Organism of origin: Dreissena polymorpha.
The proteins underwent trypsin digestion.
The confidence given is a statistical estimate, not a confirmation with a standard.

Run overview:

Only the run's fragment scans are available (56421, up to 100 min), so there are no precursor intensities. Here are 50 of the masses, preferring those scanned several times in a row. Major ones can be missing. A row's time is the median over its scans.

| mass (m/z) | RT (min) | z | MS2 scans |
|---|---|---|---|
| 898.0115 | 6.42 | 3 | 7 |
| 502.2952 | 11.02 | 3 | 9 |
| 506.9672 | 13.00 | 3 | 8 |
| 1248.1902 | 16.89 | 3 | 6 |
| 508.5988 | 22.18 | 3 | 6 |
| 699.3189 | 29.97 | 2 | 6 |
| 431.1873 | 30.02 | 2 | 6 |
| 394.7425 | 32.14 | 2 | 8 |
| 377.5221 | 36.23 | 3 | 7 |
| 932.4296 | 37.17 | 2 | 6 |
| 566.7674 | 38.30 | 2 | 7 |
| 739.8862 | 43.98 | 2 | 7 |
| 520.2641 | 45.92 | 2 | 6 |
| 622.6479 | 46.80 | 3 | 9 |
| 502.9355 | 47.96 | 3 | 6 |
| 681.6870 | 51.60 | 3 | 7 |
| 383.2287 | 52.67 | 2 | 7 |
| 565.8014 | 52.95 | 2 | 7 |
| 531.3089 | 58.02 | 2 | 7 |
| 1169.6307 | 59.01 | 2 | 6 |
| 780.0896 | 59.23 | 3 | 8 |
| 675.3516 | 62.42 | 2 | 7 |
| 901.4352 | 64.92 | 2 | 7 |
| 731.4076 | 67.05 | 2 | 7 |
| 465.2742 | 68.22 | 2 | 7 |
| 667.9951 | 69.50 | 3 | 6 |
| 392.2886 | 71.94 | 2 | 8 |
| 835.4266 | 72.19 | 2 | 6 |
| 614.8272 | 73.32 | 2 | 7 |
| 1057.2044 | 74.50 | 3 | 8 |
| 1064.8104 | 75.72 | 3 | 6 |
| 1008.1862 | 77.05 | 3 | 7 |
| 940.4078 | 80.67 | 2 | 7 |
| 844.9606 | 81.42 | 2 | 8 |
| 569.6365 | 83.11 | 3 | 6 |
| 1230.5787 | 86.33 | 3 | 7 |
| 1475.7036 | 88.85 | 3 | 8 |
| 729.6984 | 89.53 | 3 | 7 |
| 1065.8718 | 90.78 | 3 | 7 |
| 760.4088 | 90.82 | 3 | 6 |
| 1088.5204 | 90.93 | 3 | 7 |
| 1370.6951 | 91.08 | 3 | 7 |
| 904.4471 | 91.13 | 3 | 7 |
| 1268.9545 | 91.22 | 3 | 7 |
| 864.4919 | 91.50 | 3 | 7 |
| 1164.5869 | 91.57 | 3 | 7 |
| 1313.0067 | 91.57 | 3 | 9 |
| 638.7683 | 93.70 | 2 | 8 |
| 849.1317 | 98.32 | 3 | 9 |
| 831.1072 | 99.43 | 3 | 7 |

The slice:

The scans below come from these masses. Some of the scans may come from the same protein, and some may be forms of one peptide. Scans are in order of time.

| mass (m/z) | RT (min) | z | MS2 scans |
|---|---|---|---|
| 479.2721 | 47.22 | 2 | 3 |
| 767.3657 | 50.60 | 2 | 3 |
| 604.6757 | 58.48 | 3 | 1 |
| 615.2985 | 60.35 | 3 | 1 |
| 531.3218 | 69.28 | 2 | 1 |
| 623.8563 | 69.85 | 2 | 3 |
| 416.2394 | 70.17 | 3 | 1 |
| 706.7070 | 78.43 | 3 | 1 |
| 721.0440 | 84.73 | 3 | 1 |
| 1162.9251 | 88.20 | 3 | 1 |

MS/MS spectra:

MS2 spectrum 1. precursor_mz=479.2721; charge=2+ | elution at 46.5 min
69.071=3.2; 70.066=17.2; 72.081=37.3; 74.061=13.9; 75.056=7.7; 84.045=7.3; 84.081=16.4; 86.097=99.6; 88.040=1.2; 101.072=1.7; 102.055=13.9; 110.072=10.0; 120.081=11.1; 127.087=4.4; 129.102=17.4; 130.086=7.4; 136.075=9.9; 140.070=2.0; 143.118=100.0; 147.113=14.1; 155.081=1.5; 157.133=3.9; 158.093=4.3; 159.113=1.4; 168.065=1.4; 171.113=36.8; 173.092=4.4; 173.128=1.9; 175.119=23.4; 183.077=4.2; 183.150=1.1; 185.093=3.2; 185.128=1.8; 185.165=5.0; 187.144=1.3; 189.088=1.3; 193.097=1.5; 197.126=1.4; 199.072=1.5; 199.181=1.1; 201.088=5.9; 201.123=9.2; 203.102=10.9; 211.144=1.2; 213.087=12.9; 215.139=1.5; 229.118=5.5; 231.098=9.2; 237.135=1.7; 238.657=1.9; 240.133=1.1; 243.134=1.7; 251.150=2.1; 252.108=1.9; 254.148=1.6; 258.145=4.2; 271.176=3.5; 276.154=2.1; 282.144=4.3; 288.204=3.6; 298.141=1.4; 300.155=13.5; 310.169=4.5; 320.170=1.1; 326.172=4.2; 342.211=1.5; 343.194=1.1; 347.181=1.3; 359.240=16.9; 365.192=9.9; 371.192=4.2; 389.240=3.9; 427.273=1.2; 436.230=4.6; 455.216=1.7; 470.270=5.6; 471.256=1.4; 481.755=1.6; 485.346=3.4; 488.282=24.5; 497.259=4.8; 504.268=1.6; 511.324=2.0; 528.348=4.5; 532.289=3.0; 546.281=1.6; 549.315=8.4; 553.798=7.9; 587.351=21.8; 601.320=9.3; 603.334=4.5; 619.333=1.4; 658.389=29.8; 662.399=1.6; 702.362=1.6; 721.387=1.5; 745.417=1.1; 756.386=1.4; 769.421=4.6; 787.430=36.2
Matched peaks: 72.081 (immonium V) | 84.045 (immonium E-H2O) | 86.097 (immonium L/I) | 102.055 (immonium E) | 143.118 (a2) | 157.133 (int AI-CO) | 158.093 (y1-NH3) | 171.113 (b2) | 173.092 (int EA-CO) | 175.119 (y1) | 183.077 (int EA-H2O) | 185.128 (int AI) | 201.088 (int EA) | 201.123 (int VE-CO) | 215.139 (int IE-CO) | 229.118 (int VE) | 243.134 (int IE) | 271.176 (y2-NH3) | 282.144 (b3-H2O) | 288.204 (y2) | 300.155 (b3) | 342.211 (y3-NH3) | 359.240 (y3) | 371.192 (b4) | 470.270 (y4-H2O) | 471.256 (y4-NH3) | 488.282 (y4) | 587.351 (y5) | 658.389 (y6) | 769.421 (y7-H2O) | 787.430 (y7)
Leading candidate: GIEAVEAIR
Reliability: near certain
Protein: TROVE domain-containing protein (DPMN_100593, A0A9D4LG75)

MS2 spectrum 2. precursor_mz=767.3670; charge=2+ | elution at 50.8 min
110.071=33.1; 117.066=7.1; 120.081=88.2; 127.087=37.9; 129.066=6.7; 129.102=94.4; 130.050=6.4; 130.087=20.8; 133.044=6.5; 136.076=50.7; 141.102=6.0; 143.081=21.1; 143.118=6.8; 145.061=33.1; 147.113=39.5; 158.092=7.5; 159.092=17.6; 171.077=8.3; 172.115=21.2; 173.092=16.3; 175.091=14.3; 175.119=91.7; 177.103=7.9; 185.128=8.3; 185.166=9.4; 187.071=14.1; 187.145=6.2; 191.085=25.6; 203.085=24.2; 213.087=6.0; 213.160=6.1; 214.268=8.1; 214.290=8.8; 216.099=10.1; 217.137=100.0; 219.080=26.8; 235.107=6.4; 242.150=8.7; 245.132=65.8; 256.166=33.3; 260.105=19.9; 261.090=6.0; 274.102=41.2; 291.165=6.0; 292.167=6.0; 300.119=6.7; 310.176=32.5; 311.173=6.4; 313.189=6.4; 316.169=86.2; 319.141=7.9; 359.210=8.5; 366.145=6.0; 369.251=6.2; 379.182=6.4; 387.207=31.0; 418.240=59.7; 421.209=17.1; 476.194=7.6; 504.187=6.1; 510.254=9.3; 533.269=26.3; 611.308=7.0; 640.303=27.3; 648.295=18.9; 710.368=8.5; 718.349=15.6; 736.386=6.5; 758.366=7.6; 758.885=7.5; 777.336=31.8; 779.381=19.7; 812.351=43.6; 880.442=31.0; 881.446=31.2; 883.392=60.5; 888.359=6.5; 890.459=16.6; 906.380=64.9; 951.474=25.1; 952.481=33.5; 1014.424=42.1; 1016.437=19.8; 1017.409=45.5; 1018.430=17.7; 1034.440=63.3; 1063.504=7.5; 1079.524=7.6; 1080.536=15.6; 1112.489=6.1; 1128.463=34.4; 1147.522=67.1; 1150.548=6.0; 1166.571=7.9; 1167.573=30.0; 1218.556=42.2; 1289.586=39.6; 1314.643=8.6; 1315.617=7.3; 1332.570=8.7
Matched peaks: 120.081 (immonium F) | 158.092 (y1-NH3) | 175.119 (y1) | 191.085 (a2) | 219.080 (b2) | 366.145 (b3) | 779.381 (y7) | 880.442 (y8) | 881.446 (y8 M+1) | 951.474 (y9) | 952.481 (y9 M+1) | 1079.524 (y10) | 1080.536 (y10 M+1) | 1166.571 (y11) | 1167.573 (y11 M+1)
Leading candidate: SMFSQATSTSLSER isolated at M+2
Reliability: likely
Protein: Forty-two-three domain-containing protein 1 (DPMN_132417, A0A9D4FWP6), if the peptide is right

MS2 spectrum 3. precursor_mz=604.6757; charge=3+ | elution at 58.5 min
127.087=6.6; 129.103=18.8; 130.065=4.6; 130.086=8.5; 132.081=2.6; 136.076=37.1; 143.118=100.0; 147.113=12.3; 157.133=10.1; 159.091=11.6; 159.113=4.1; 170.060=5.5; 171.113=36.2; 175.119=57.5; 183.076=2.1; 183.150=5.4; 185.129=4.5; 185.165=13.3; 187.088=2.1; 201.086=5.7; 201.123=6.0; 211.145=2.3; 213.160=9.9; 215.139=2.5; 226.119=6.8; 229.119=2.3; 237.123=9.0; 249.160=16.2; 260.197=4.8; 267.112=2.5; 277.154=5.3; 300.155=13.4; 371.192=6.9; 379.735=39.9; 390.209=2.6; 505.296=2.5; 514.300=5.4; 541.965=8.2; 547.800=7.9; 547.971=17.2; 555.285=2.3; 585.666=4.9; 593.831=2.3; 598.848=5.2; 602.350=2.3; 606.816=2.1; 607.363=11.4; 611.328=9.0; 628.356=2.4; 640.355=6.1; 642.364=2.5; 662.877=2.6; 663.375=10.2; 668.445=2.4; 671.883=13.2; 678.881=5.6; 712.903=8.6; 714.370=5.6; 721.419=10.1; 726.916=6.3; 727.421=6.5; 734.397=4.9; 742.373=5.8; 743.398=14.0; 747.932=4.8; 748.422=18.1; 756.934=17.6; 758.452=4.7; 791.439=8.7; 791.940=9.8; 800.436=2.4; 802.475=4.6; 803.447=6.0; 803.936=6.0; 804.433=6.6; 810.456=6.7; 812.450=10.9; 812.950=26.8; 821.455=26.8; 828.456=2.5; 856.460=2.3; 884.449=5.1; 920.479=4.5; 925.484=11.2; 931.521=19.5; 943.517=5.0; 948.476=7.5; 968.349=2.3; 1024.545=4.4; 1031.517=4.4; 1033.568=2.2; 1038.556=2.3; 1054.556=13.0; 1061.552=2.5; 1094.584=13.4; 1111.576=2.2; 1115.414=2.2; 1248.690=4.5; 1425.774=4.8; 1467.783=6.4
Against scan 1, this peptide measures about 854.48 Da heavier. Recurring here: that scan's b2, b3, b4 and y1.
Matched peaks: 143.118 (a2) | 157.133 (int AI-CO) | 171.113 (b2) | 175.119 (y1) | 183.076 (int EA-H2O) | 185.129 (int AI) | 201.086 (int EA) | 201.123 (int IS) | 229.119 (int VE) | 300.155 (b3) | 371.192 (b4) | 379.735 (y6^2) | 547.971 (y14^3) | 585.666 (y15^3) | 598.848 (y10-NH3^2) | 607.363 (y10^2) | 628.356 (y5-NH3) | 662.877 (y11-H2O^2) | 671.883 (y11^2) | 712.903 (y12-NH3^2) | 721.419 (y12^2) | 747.932 (y13-H2O^2) | 748.422 (y13-NH3^2) | 756.934 (y13^2) | 812.450 (y14-H2O^2) | 812.950 (y14-NH3^2) | 821.455 (y14^2) | 856.460 (y7-NH3) | 1054.556 (b10)
Leading candidate: GIEAVEAIRDISINRR
Reliability: very likely
Protein: TROVE domain-containing protein (DPMN_100593, A0A9D4LG75)

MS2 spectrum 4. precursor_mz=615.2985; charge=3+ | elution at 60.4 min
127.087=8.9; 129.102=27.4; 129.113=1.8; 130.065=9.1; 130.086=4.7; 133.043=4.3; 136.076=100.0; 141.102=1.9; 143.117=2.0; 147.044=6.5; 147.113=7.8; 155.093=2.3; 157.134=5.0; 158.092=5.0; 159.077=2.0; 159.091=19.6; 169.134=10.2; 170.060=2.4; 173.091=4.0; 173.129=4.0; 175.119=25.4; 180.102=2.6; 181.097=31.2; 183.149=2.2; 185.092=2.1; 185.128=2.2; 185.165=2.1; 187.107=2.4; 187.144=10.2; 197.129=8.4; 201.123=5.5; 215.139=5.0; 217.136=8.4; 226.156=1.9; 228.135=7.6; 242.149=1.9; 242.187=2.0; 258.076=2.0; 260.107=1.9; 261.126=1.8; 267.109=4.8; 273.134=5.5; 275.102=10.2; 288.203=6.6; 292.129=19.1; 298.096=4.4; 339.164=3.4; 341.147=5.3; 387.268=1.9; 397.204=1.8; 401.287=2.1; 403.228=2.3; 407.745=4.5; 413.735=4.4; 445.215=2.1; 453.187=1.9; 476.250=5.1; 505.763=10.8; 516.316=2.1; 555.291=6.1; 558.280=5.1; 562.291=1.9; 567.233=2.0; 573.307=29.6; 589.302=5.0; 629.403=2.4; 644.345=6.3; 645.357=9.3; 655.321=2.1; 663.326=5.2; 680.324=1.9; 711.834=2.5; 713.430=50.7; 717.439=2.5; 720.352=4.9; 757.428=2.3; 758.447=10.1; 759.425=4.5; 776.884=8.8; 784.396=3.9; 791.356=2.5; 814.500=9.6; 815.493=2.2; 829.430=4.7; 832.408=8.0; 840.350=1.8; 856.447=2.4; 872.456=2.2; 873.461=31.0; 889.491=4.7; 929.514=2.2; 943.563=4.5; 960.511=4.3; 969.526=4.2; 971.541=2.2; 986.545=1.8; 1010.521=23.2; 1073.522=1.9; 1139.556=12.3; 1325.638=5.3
Matched peaks: 129.113 (immonium R) | 133.043 (immonium C(cam)) | 136.076 (immonium Y) | 158.092 (y1-NH3) | 159.091 (immonium W) | 175.119 (y1) | 185.092 (int PS) | 228.135 (int LN) | 242.149 (int QL) | 267.109 (int EH) | 275.102 (b2-NH3) | 288.203 (y2) | 292.129 (b2) | 298.096 (int HC[+57.0215]) | 401.287 (y3) | 453.187 (int WEH) | 505.763 (y8^2) | 567.233 (int NWEH) | 663.326 (y10^2) | 711.834 (y11-NH3^2) | 713.430 (y6) | 720.352 (y11^2) | 776.884 (y12^2) | 832.408 (y13-NH3^2) | 873.461 (y7) | 1010.521 (y8) | 1139.556 (y9) | 1325.638 (y10)
Leading candidate: YQLNWEHC[+57.0215]PSQLLR
Reliability: very likely
Protein: TROVE domain-containing protein (DPMN_100593, A0A9D4LG75)

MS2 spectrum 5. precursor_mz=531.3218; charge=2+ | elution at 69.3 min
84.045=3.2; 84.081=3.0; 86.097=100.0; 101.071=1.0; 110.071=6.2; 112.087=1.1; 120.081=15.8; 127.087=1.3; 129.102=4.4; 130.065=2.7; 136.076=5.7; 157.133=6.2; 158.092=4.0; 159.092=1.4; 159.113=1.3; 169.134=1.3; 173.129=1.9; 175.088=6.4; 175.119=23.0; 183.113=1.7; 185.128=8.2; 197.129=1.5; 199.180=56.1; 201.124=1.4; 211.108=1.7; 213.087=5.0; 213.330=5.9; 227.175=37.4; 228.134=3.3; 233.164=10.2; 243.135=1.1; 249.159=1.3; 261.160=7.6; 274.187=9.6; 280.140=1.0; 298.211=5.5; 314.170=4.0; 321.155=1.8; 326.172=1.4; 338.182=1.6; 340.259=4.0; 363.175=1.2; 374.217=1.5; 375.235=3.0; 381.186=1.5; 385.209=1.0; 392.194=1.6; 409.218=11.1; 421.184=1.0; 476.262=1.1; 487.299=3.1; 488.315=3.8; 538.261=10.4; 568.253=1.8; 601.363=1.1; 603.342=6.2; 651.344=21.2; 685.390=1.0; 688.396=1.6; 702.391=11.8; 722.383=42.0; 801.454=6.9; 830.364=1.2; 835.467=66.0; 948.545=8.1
Matched peaks: 84.045 (immonium E-H2O) | 86.097 (immonium L/I) | 112.087 (immonium R-NH3) | 136.076 (immonium Y) | 157.133 (int LA-CO) | 158.092 (y1-NH3) | 175.119 (y1) | 185.128 (int LA) | 199.180 (a2) | 227.175 (b2) | 243.135 (int LE) | 298.211 (int LLA) | 314.170 (int ALE) | 321.155 (y2-NH3) | 326.172 (y5^2) | 338.182 (y2) | 340.259 (b3) | 385.209 (int ALEA) | 392.194 (y3-NH3) | 409.218 (y3) | 538.261 (y4) | 651.344 (y5) | 722.383 (y6) | 835.467 (y7) | 948.545 (y8)
Leading candidate: ILLALEAYR
Reliability: near certain
Protein: TROVE domain-containing protein (DPMN_100593, A0A9D4LG75)

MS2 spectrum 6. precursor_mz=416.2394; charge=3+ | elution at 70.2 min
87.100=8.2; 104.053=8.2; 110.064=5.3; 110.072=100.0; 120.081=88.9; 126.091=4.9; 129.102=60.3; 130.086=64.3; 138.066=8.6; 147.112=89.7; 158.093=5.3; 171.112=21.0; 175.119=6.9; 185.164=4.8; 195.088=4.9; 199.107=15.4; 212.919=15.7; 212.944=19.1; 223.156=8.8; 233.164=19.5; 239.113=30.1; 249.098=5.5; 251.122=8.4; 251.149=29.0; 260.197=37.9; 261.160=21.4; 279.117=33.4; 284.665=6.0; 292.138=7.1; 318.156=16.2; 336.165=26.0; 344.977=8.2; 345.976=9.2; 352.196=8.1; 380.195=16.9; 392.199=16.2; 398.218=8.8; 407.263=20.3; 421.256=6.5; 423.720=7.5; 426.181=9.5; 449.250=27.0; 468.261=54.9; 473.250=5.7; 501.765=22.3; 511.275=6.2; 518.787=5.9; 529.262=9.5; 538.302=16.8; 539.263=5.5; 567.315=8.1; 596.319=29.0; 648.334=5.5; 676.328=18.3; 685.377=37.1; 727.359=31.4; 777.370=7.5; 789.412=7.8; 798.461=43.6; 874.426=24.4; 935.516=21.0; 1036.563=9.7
Matched peaks: 104.053 (immonium M) | 110.072 (immonium H) | 120.081 (immonium F) | 129.102 (y1-H2O) | 130.086 (y1-NH3) | 147.112 (y1) | 171.112 (int PT-CO) | 199.107 (int PT) | 223.156 (int HL-CO) | 233.164 (int LF-CO) | 239.113 (int TH) | 251.122 (int FM-CO) | 251.149 (int HL) | 260.197 (y2) | 261.160 (int LF) | 279.117 (int FM) | 318.156 (int PTH-H2O) | 336.165 (int PTH) | 352.196 (int THL) | 392.199 (int LFM) | 398.218 (int HLF) | 407.263 (y3) | 421.256 (a4) | 426.181 (int FMF) | 449.250 (b4) | 468.261 (y7^2) | 518.787 (y8^2) | 529.262 (int HLFM) | 538.302 (y4) | 567.315 (y9^2) | 596.319 (int PTHLF) | 685.377 (y5) | 727.359 (int PTHLFM) | 798.461 (y6) | 935.516 (y7) | 1036.563 (y8)
Leading candidate: IPTHLFMFIK
Reliability: near certain
Protein: TROVE domain-containing protein (DPMN_100593, A0A9D4LG75)

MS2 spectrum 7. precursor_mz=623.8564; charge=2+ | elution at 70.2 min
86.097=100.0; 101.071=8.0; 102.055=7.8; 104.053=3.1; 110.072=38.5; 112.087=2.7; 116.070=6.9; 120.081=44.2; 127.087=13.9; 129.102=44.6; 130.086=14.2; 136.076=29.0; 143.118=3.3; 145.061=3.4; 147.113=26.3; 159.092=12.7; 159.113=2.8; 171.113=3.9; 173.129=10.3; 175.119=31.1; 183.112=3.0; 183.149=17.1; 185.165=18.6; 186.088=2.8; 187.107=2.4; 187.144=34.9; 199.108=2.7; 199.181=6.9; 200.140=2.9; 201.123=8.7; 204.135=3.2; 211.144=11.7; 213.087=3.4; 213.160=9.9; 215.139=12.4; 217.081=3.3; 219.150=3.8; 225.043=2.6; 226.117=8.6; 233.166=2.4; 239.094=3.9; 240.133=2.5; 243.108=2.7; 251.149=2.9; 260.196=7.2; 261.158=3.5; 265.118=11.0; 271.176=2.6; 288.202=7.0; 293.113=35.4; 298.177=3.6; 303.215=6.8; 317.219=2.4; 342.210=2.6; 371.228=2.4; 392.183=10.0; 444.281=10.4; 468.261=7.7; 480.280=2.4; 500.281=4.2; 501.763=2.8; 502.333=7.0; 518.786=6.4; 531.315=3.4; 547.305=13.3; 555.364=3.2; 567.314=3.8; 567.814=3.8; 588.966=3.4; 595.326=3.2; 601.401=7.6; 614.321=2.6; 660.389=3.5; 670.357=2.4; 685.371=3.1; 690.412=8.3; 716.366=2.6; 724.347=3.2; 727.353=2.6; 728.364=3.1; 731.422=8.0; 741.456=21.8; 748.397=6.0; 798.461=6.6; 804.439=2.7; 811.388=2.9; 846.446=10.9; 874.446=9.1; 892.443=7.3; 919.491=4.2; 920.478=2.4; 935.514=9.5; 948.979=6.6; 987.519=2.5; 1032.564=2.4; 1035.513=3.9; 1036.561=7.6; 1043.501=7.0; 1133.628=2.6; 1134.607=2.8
The same neutral mass as scan 6, in a different charge state and at about the same time. The peaks in common include that scan's y2, y5, y6, y7, y7^2, y8, y8^2 and y9^2.
Matched peaks: 86.097 (immonium L/I) | 104.053 (immonium M) | 110.072 (immonium H) | 120.081 (immonium F) | 129.102 (y1-H2O) | 130.086 (y1-NH3) | 147.113 (y1) | 183.149 (a2) | 211.144 (b2) | 260.196 (y2) | 468.261 (y7^2) | 518.786 (y8^2) | 567.314 (y9^2) | 567.814 (y9^2 M+1) | 685.371 (y5) | 727.353 (int PTHLFM) | 798.461 (y6) | 935.514 (y7) | 987.519 (b8) | 1036.561 (y8) | 1133.628 (y9)
Leading candidate: IPTHLFMFIK
Reliability: near certain
Protein: TROVE domain-containing protein (DPMN_100593, A0A9D4LG75)

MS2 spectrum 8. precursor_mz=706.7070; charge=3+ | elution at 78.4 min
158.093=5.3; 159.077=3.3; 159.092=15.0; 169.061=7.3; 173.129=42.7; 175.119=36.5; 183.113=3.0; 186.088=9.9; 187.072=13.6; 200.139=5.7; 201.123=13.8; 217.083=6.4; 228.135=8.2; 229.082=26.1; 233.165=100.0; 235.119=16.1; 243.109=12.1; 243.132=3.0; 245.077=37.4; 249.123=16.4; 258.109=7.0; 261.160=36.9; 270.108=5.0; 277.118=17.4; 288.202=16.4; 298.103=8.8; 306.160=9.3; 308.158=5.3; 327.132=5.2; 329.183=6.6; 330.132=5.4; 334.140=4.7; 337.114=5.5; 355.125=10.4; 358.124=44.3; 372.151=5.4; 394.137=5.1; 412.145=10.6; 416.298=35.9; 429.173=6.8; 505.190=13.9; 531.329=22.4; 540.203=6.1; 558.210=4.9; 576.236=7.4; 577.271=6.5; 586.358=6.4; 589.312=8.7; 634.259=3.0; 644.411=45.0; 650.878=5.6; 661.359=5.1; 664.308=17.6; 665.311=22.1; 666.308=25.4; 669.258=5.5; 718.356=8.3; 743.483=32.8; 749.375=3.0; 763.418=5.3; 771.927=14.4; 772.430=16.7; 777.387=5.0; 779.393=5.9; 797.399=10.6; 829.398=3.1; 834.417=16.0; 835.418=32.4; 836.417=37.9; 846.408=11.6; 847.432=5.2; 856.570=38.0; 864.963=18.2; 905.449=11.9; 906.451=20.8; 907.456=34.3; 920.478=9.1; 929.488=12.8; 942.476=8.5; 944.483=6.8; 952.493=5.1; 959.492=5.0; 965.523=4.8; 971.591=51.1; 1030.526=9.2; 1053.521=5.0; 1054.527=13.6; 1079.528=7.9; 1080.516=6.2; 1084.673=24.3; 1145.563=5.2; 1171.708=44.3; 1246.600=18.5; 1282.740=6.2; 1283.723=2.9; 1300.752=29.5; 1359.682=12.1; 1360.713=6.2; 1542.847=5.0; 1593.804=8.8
Matched peaks: 158.093 (y1-NH3) | 159.077 (int EG-CO) | 169.061 (int EG-H2O) | 173.129 (int SL-CO) | 175.119 (y1) | 183.113 (int SL-H2O) | 186.088 (int GQ) | 187.072 (int EG) | 200.139 (y3-NH3^2) | 201.123 (int SL) | 217.083 (int ES) | 233.165 (a2) | 243.109 (int GGQ) | 249.123 (int FE-CO) | 258.109 (int QE) | 261.160 (b2) | 277.118 (int FE) | 288.202 (y2) | 334.140 (int FEG) | 372.151 (int EGGQ) | 416.298 (y3) | 531.329 (y4) | 586.358 (y10^2) | 644.411 (y5) | 650.878 (y11^2) | 743.483 (y6) | 763.418 (y14-NH3^2) | 771.927 (y14^2) | 772.430 (y14^2 M+1) | 856.570 (y7) | 864.963 (y16^2) | 907.456 (b17-NH3^2) | 920.478 (y17-H2O^2) | 929.488 (y17^2) | 971.591 (y8) | 1084.673 (y9) | 1171.708 (y10) | 1282.740 (y11-H2O) | 1283.723 (y11-NH3) | 1300.752 (y11) | 1542.847 (y14)
Leading candidate: LFEGEGGQESLDLVLDKLR
Reliability: near certain
Protein: TROVE domain-containing protein (DPMN_100593, A0A9D4LG75)

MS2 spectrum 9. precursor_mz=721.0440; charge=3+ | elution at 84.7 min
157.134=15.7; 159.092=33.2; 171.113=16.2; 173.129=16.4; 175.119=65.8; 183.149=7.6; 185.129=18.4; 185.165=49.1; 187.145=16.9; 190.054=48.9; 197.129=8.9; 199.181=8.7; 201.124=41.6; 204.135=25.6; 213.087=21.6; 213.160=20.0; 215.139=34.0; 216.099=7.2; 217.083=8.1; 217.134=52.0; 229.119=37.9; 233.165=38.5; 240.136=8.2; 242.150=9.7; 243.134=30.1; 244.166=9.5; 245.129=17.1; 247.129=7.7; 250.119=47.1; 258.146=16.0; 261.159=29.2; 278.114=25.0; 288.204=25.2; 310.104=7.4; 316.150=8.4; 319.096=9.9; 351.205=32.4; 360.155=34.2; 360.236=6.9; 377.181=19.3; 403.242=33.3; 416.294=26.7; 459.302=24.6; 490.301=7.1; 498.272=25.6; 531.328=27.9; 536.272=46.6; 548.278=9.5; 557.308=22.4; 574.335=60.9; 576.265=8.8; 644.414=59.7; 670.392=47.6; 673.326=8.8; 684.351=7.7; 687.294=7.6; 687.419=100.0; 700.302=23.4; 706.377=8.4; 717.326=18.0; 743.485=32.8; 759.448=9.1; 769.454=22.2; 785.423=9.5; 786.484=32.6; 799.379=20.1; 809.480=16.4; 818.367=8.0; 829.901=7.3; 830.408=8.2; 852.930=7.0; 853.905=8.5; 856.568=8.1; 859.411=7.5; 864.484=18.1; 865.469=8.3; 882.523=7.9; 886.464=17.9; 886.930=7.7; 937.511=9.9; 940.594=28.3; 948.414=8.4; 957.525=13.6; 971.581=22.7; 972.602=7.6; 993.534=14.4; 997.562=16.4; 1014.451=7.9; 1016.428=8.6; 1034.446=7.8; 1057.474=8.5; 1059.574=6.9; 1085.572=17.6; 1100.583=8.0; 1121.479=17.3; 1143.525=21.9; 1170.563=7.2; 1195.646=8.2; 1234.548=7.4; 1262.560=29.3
Against scan 8, the neutral mass is about 43.01 Da heavier. Shared peaks include that scan's b2, y1 and y2. Shifted by that mass, divided by the ion's charge: that scan's y3 to 459.302, y4 to 574.335, y5 to 687.419, y6 to 786.484, y16^2 to 886.464.
Matched peaks: 175.119 (y1) | 233.165 (a2) | 261.159 (b2) | 288.204 (y2) | 316.150 (int SLD) | 459.302 (y3) | 557.308 (y4-NH3) | 574.335 (y4) | 576.265 (b5) | 670.392 (y5-NH3) | 687.419 (y5) | 769.454 (y6-NH3) | 786.484 (y6) | 818.367 (b8) | 882.523 (y7-NH3) | 886.464 (y16^2) | 997.562 (y8-NH3) | 1016.428 (b10-H2O) | 1034.446 (b10) | 1262.560 (b12)
Leading candidate: LFEGEGGQESLDLVLDK[+43.0058]LR
Reliability: very likely
Protein: TROVE domain-containing protein (DPMN_100593, A0A9D4LG75)

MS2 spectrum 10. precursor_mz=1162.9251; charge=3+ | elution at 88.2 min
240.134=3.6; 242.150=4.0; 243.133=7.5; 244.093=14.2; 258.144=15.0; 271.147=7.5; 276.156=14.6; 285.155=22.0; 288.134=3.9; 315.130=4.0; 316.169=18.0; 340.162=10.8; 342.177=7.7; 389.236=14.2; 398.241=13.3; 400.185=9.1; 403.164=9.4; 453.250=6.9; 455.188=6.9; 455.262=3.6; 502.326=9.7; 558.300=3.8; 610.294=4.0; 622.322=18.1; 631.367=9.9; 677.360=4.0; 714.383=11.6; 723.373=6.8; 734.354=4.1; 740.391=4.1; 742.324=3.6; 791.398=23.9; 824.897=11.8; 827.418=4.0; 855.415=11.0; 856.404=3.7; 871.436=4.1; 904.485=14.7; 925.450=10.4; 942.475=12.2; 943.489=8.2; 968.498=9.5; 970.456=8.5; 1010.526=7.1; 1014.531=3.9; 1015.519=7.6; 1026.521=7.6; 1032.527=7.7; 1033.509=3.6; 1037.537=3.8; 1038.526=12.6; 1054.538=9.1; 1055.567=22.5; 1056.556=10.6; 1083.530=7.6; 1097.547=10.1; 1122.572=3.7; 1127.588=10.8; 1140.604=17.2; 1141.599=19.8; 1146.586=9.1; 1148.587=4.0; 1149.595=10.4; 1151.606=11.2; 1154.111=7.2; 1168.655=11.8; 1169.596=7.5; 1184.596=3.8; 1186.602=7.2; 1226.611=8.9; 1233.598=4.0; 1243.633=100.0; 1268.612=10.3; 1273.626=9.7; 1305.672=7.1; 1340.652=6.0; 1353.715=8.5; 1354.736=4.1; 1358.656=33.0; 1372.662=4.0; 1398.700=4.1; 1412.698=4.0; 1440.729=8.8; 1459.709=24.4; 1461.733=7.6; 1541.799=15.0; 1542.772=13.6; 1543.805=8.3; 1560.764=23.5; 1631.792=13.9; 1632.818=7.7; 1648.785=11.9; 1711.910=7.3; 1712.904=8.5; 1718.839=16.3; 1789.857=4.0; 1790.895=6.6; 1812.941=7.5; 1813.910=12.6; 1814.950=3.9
Matched peaks: 242.150 (int IQ) | 243.133 (int LE) | 244.093 (int DQ) | 258.144 (y2-H2O) | 276.156 (y2) | 285.155 (int QGV) | 315.130 (int DQA) | 316.169 (b3) | 340.162 (int PNQ) | 342.177 (int NNL) | 389.236 (y3) | 398.241 (int IQGV) | 400.185 (int EGVN) | 403.164 (int LC[+57.0215]E) | 453.250 (int PNQL) | 455.188 (int DPNQ) | 455.262 (int NNLI) | 502.326 (y4) | 558.300 (b5) | 622.322 (y10^2) | 631.367 (y5) | 714.383 (b7) | 742.324 (int PNQLC[+57.0215]E) | 791.398 (y6) | 904.485 (y7) | 925.450 (b9-NH3) | 942.475 (b9) | 1014.531 (y8-H2O) | 1015.519 (y8-NH3) | 1032.527 (y8) | 1037.537 (b10-H2O) | 1038.526 (b10-NH3) | 1055.567 (b10) | 1146.586 (y9) | 1151.606 (b11-NH3) | 1168.655 (b11) | 1226.611 (y10-NH3) | 1243.633 (y10) | 1340.652 (y11-H2O) | 1353.715 (b13) | 1358.656 (y11) | 1459.709 (y12) | 1542.772 (y13-H2O) | 1560.764 (y13) | 1631.792 (y14) | 1718.839 (y15) | 1789.857 (y16)
Leading candidate: LAMLEGVNNLIQGVDQASATTDPNQLC[+57.0215]ELIEK isolated at M+2
Reliability: near certain
Protein: TROVE domain-containing protein (DPMN_100593, A0A9D4LG75)

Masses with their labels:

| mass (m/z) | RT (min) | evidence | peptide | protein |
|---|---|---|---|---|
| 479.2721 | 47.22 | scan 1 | GIEAVEAIR | TROVE domain-containing protein (A0A9D4LG75) |
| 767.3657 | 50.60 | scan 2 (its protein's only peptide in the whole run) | SMFSQATSTSLSER isolated at M+2 (uncertain) | Forty-two-three domain-containing protein 1 (A0A9D4FWP6), if the peptide is right (rests on one peptide) |
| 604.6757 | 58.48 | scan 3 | GIEAVEAIRDISINRR | TROVE domain-containing protein (A0A9D4LG75) |
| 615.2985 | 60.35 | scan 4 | YQLNWEHC[+57.0215]PSQLLR | TROVE domain-containing protein (A0A9D4LG75) |
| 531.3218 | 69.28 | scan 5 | ILLALEAYR | TROVE domain-containing protein (A0A9D4LG75) |
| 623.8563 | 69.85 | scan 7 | IPTHLFMFIK | TROVE domain-containing protein (A0A9D4LG75) |
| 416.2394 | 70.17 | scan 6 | IPTHLFMFIK | TROVE domain-containing protein (A0A9D4LG75) |
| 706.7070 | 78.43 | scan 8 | LFEGEGGQESLDLVLDKLR | TROVE domain-containing protein (A0A9D4LG75) |
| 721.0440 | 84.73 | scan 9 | LFEGEGGQESLDLVLDK[+43.0058]LR | TROVE domain-containing protein (A0A9D4LG75) |
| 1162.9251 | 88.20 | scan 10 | LAMLEGVNNLIQGVDQASATTDPNQLC[+57.0215]ELIEK isolated at M+2 | TROVE domain-containing protein (A0A9D4LG75) |

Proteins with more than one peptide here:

- Scans 1, 3, 4, 5, 6, 7, 8, 9 and 10: 7 peptides of TROVE domain-containing protein (DPMN_100593, A0A9D4LG75). These scans cover residues 78-93, 129-138, 241-286, 315-333 and 367-375 of its 586 residues.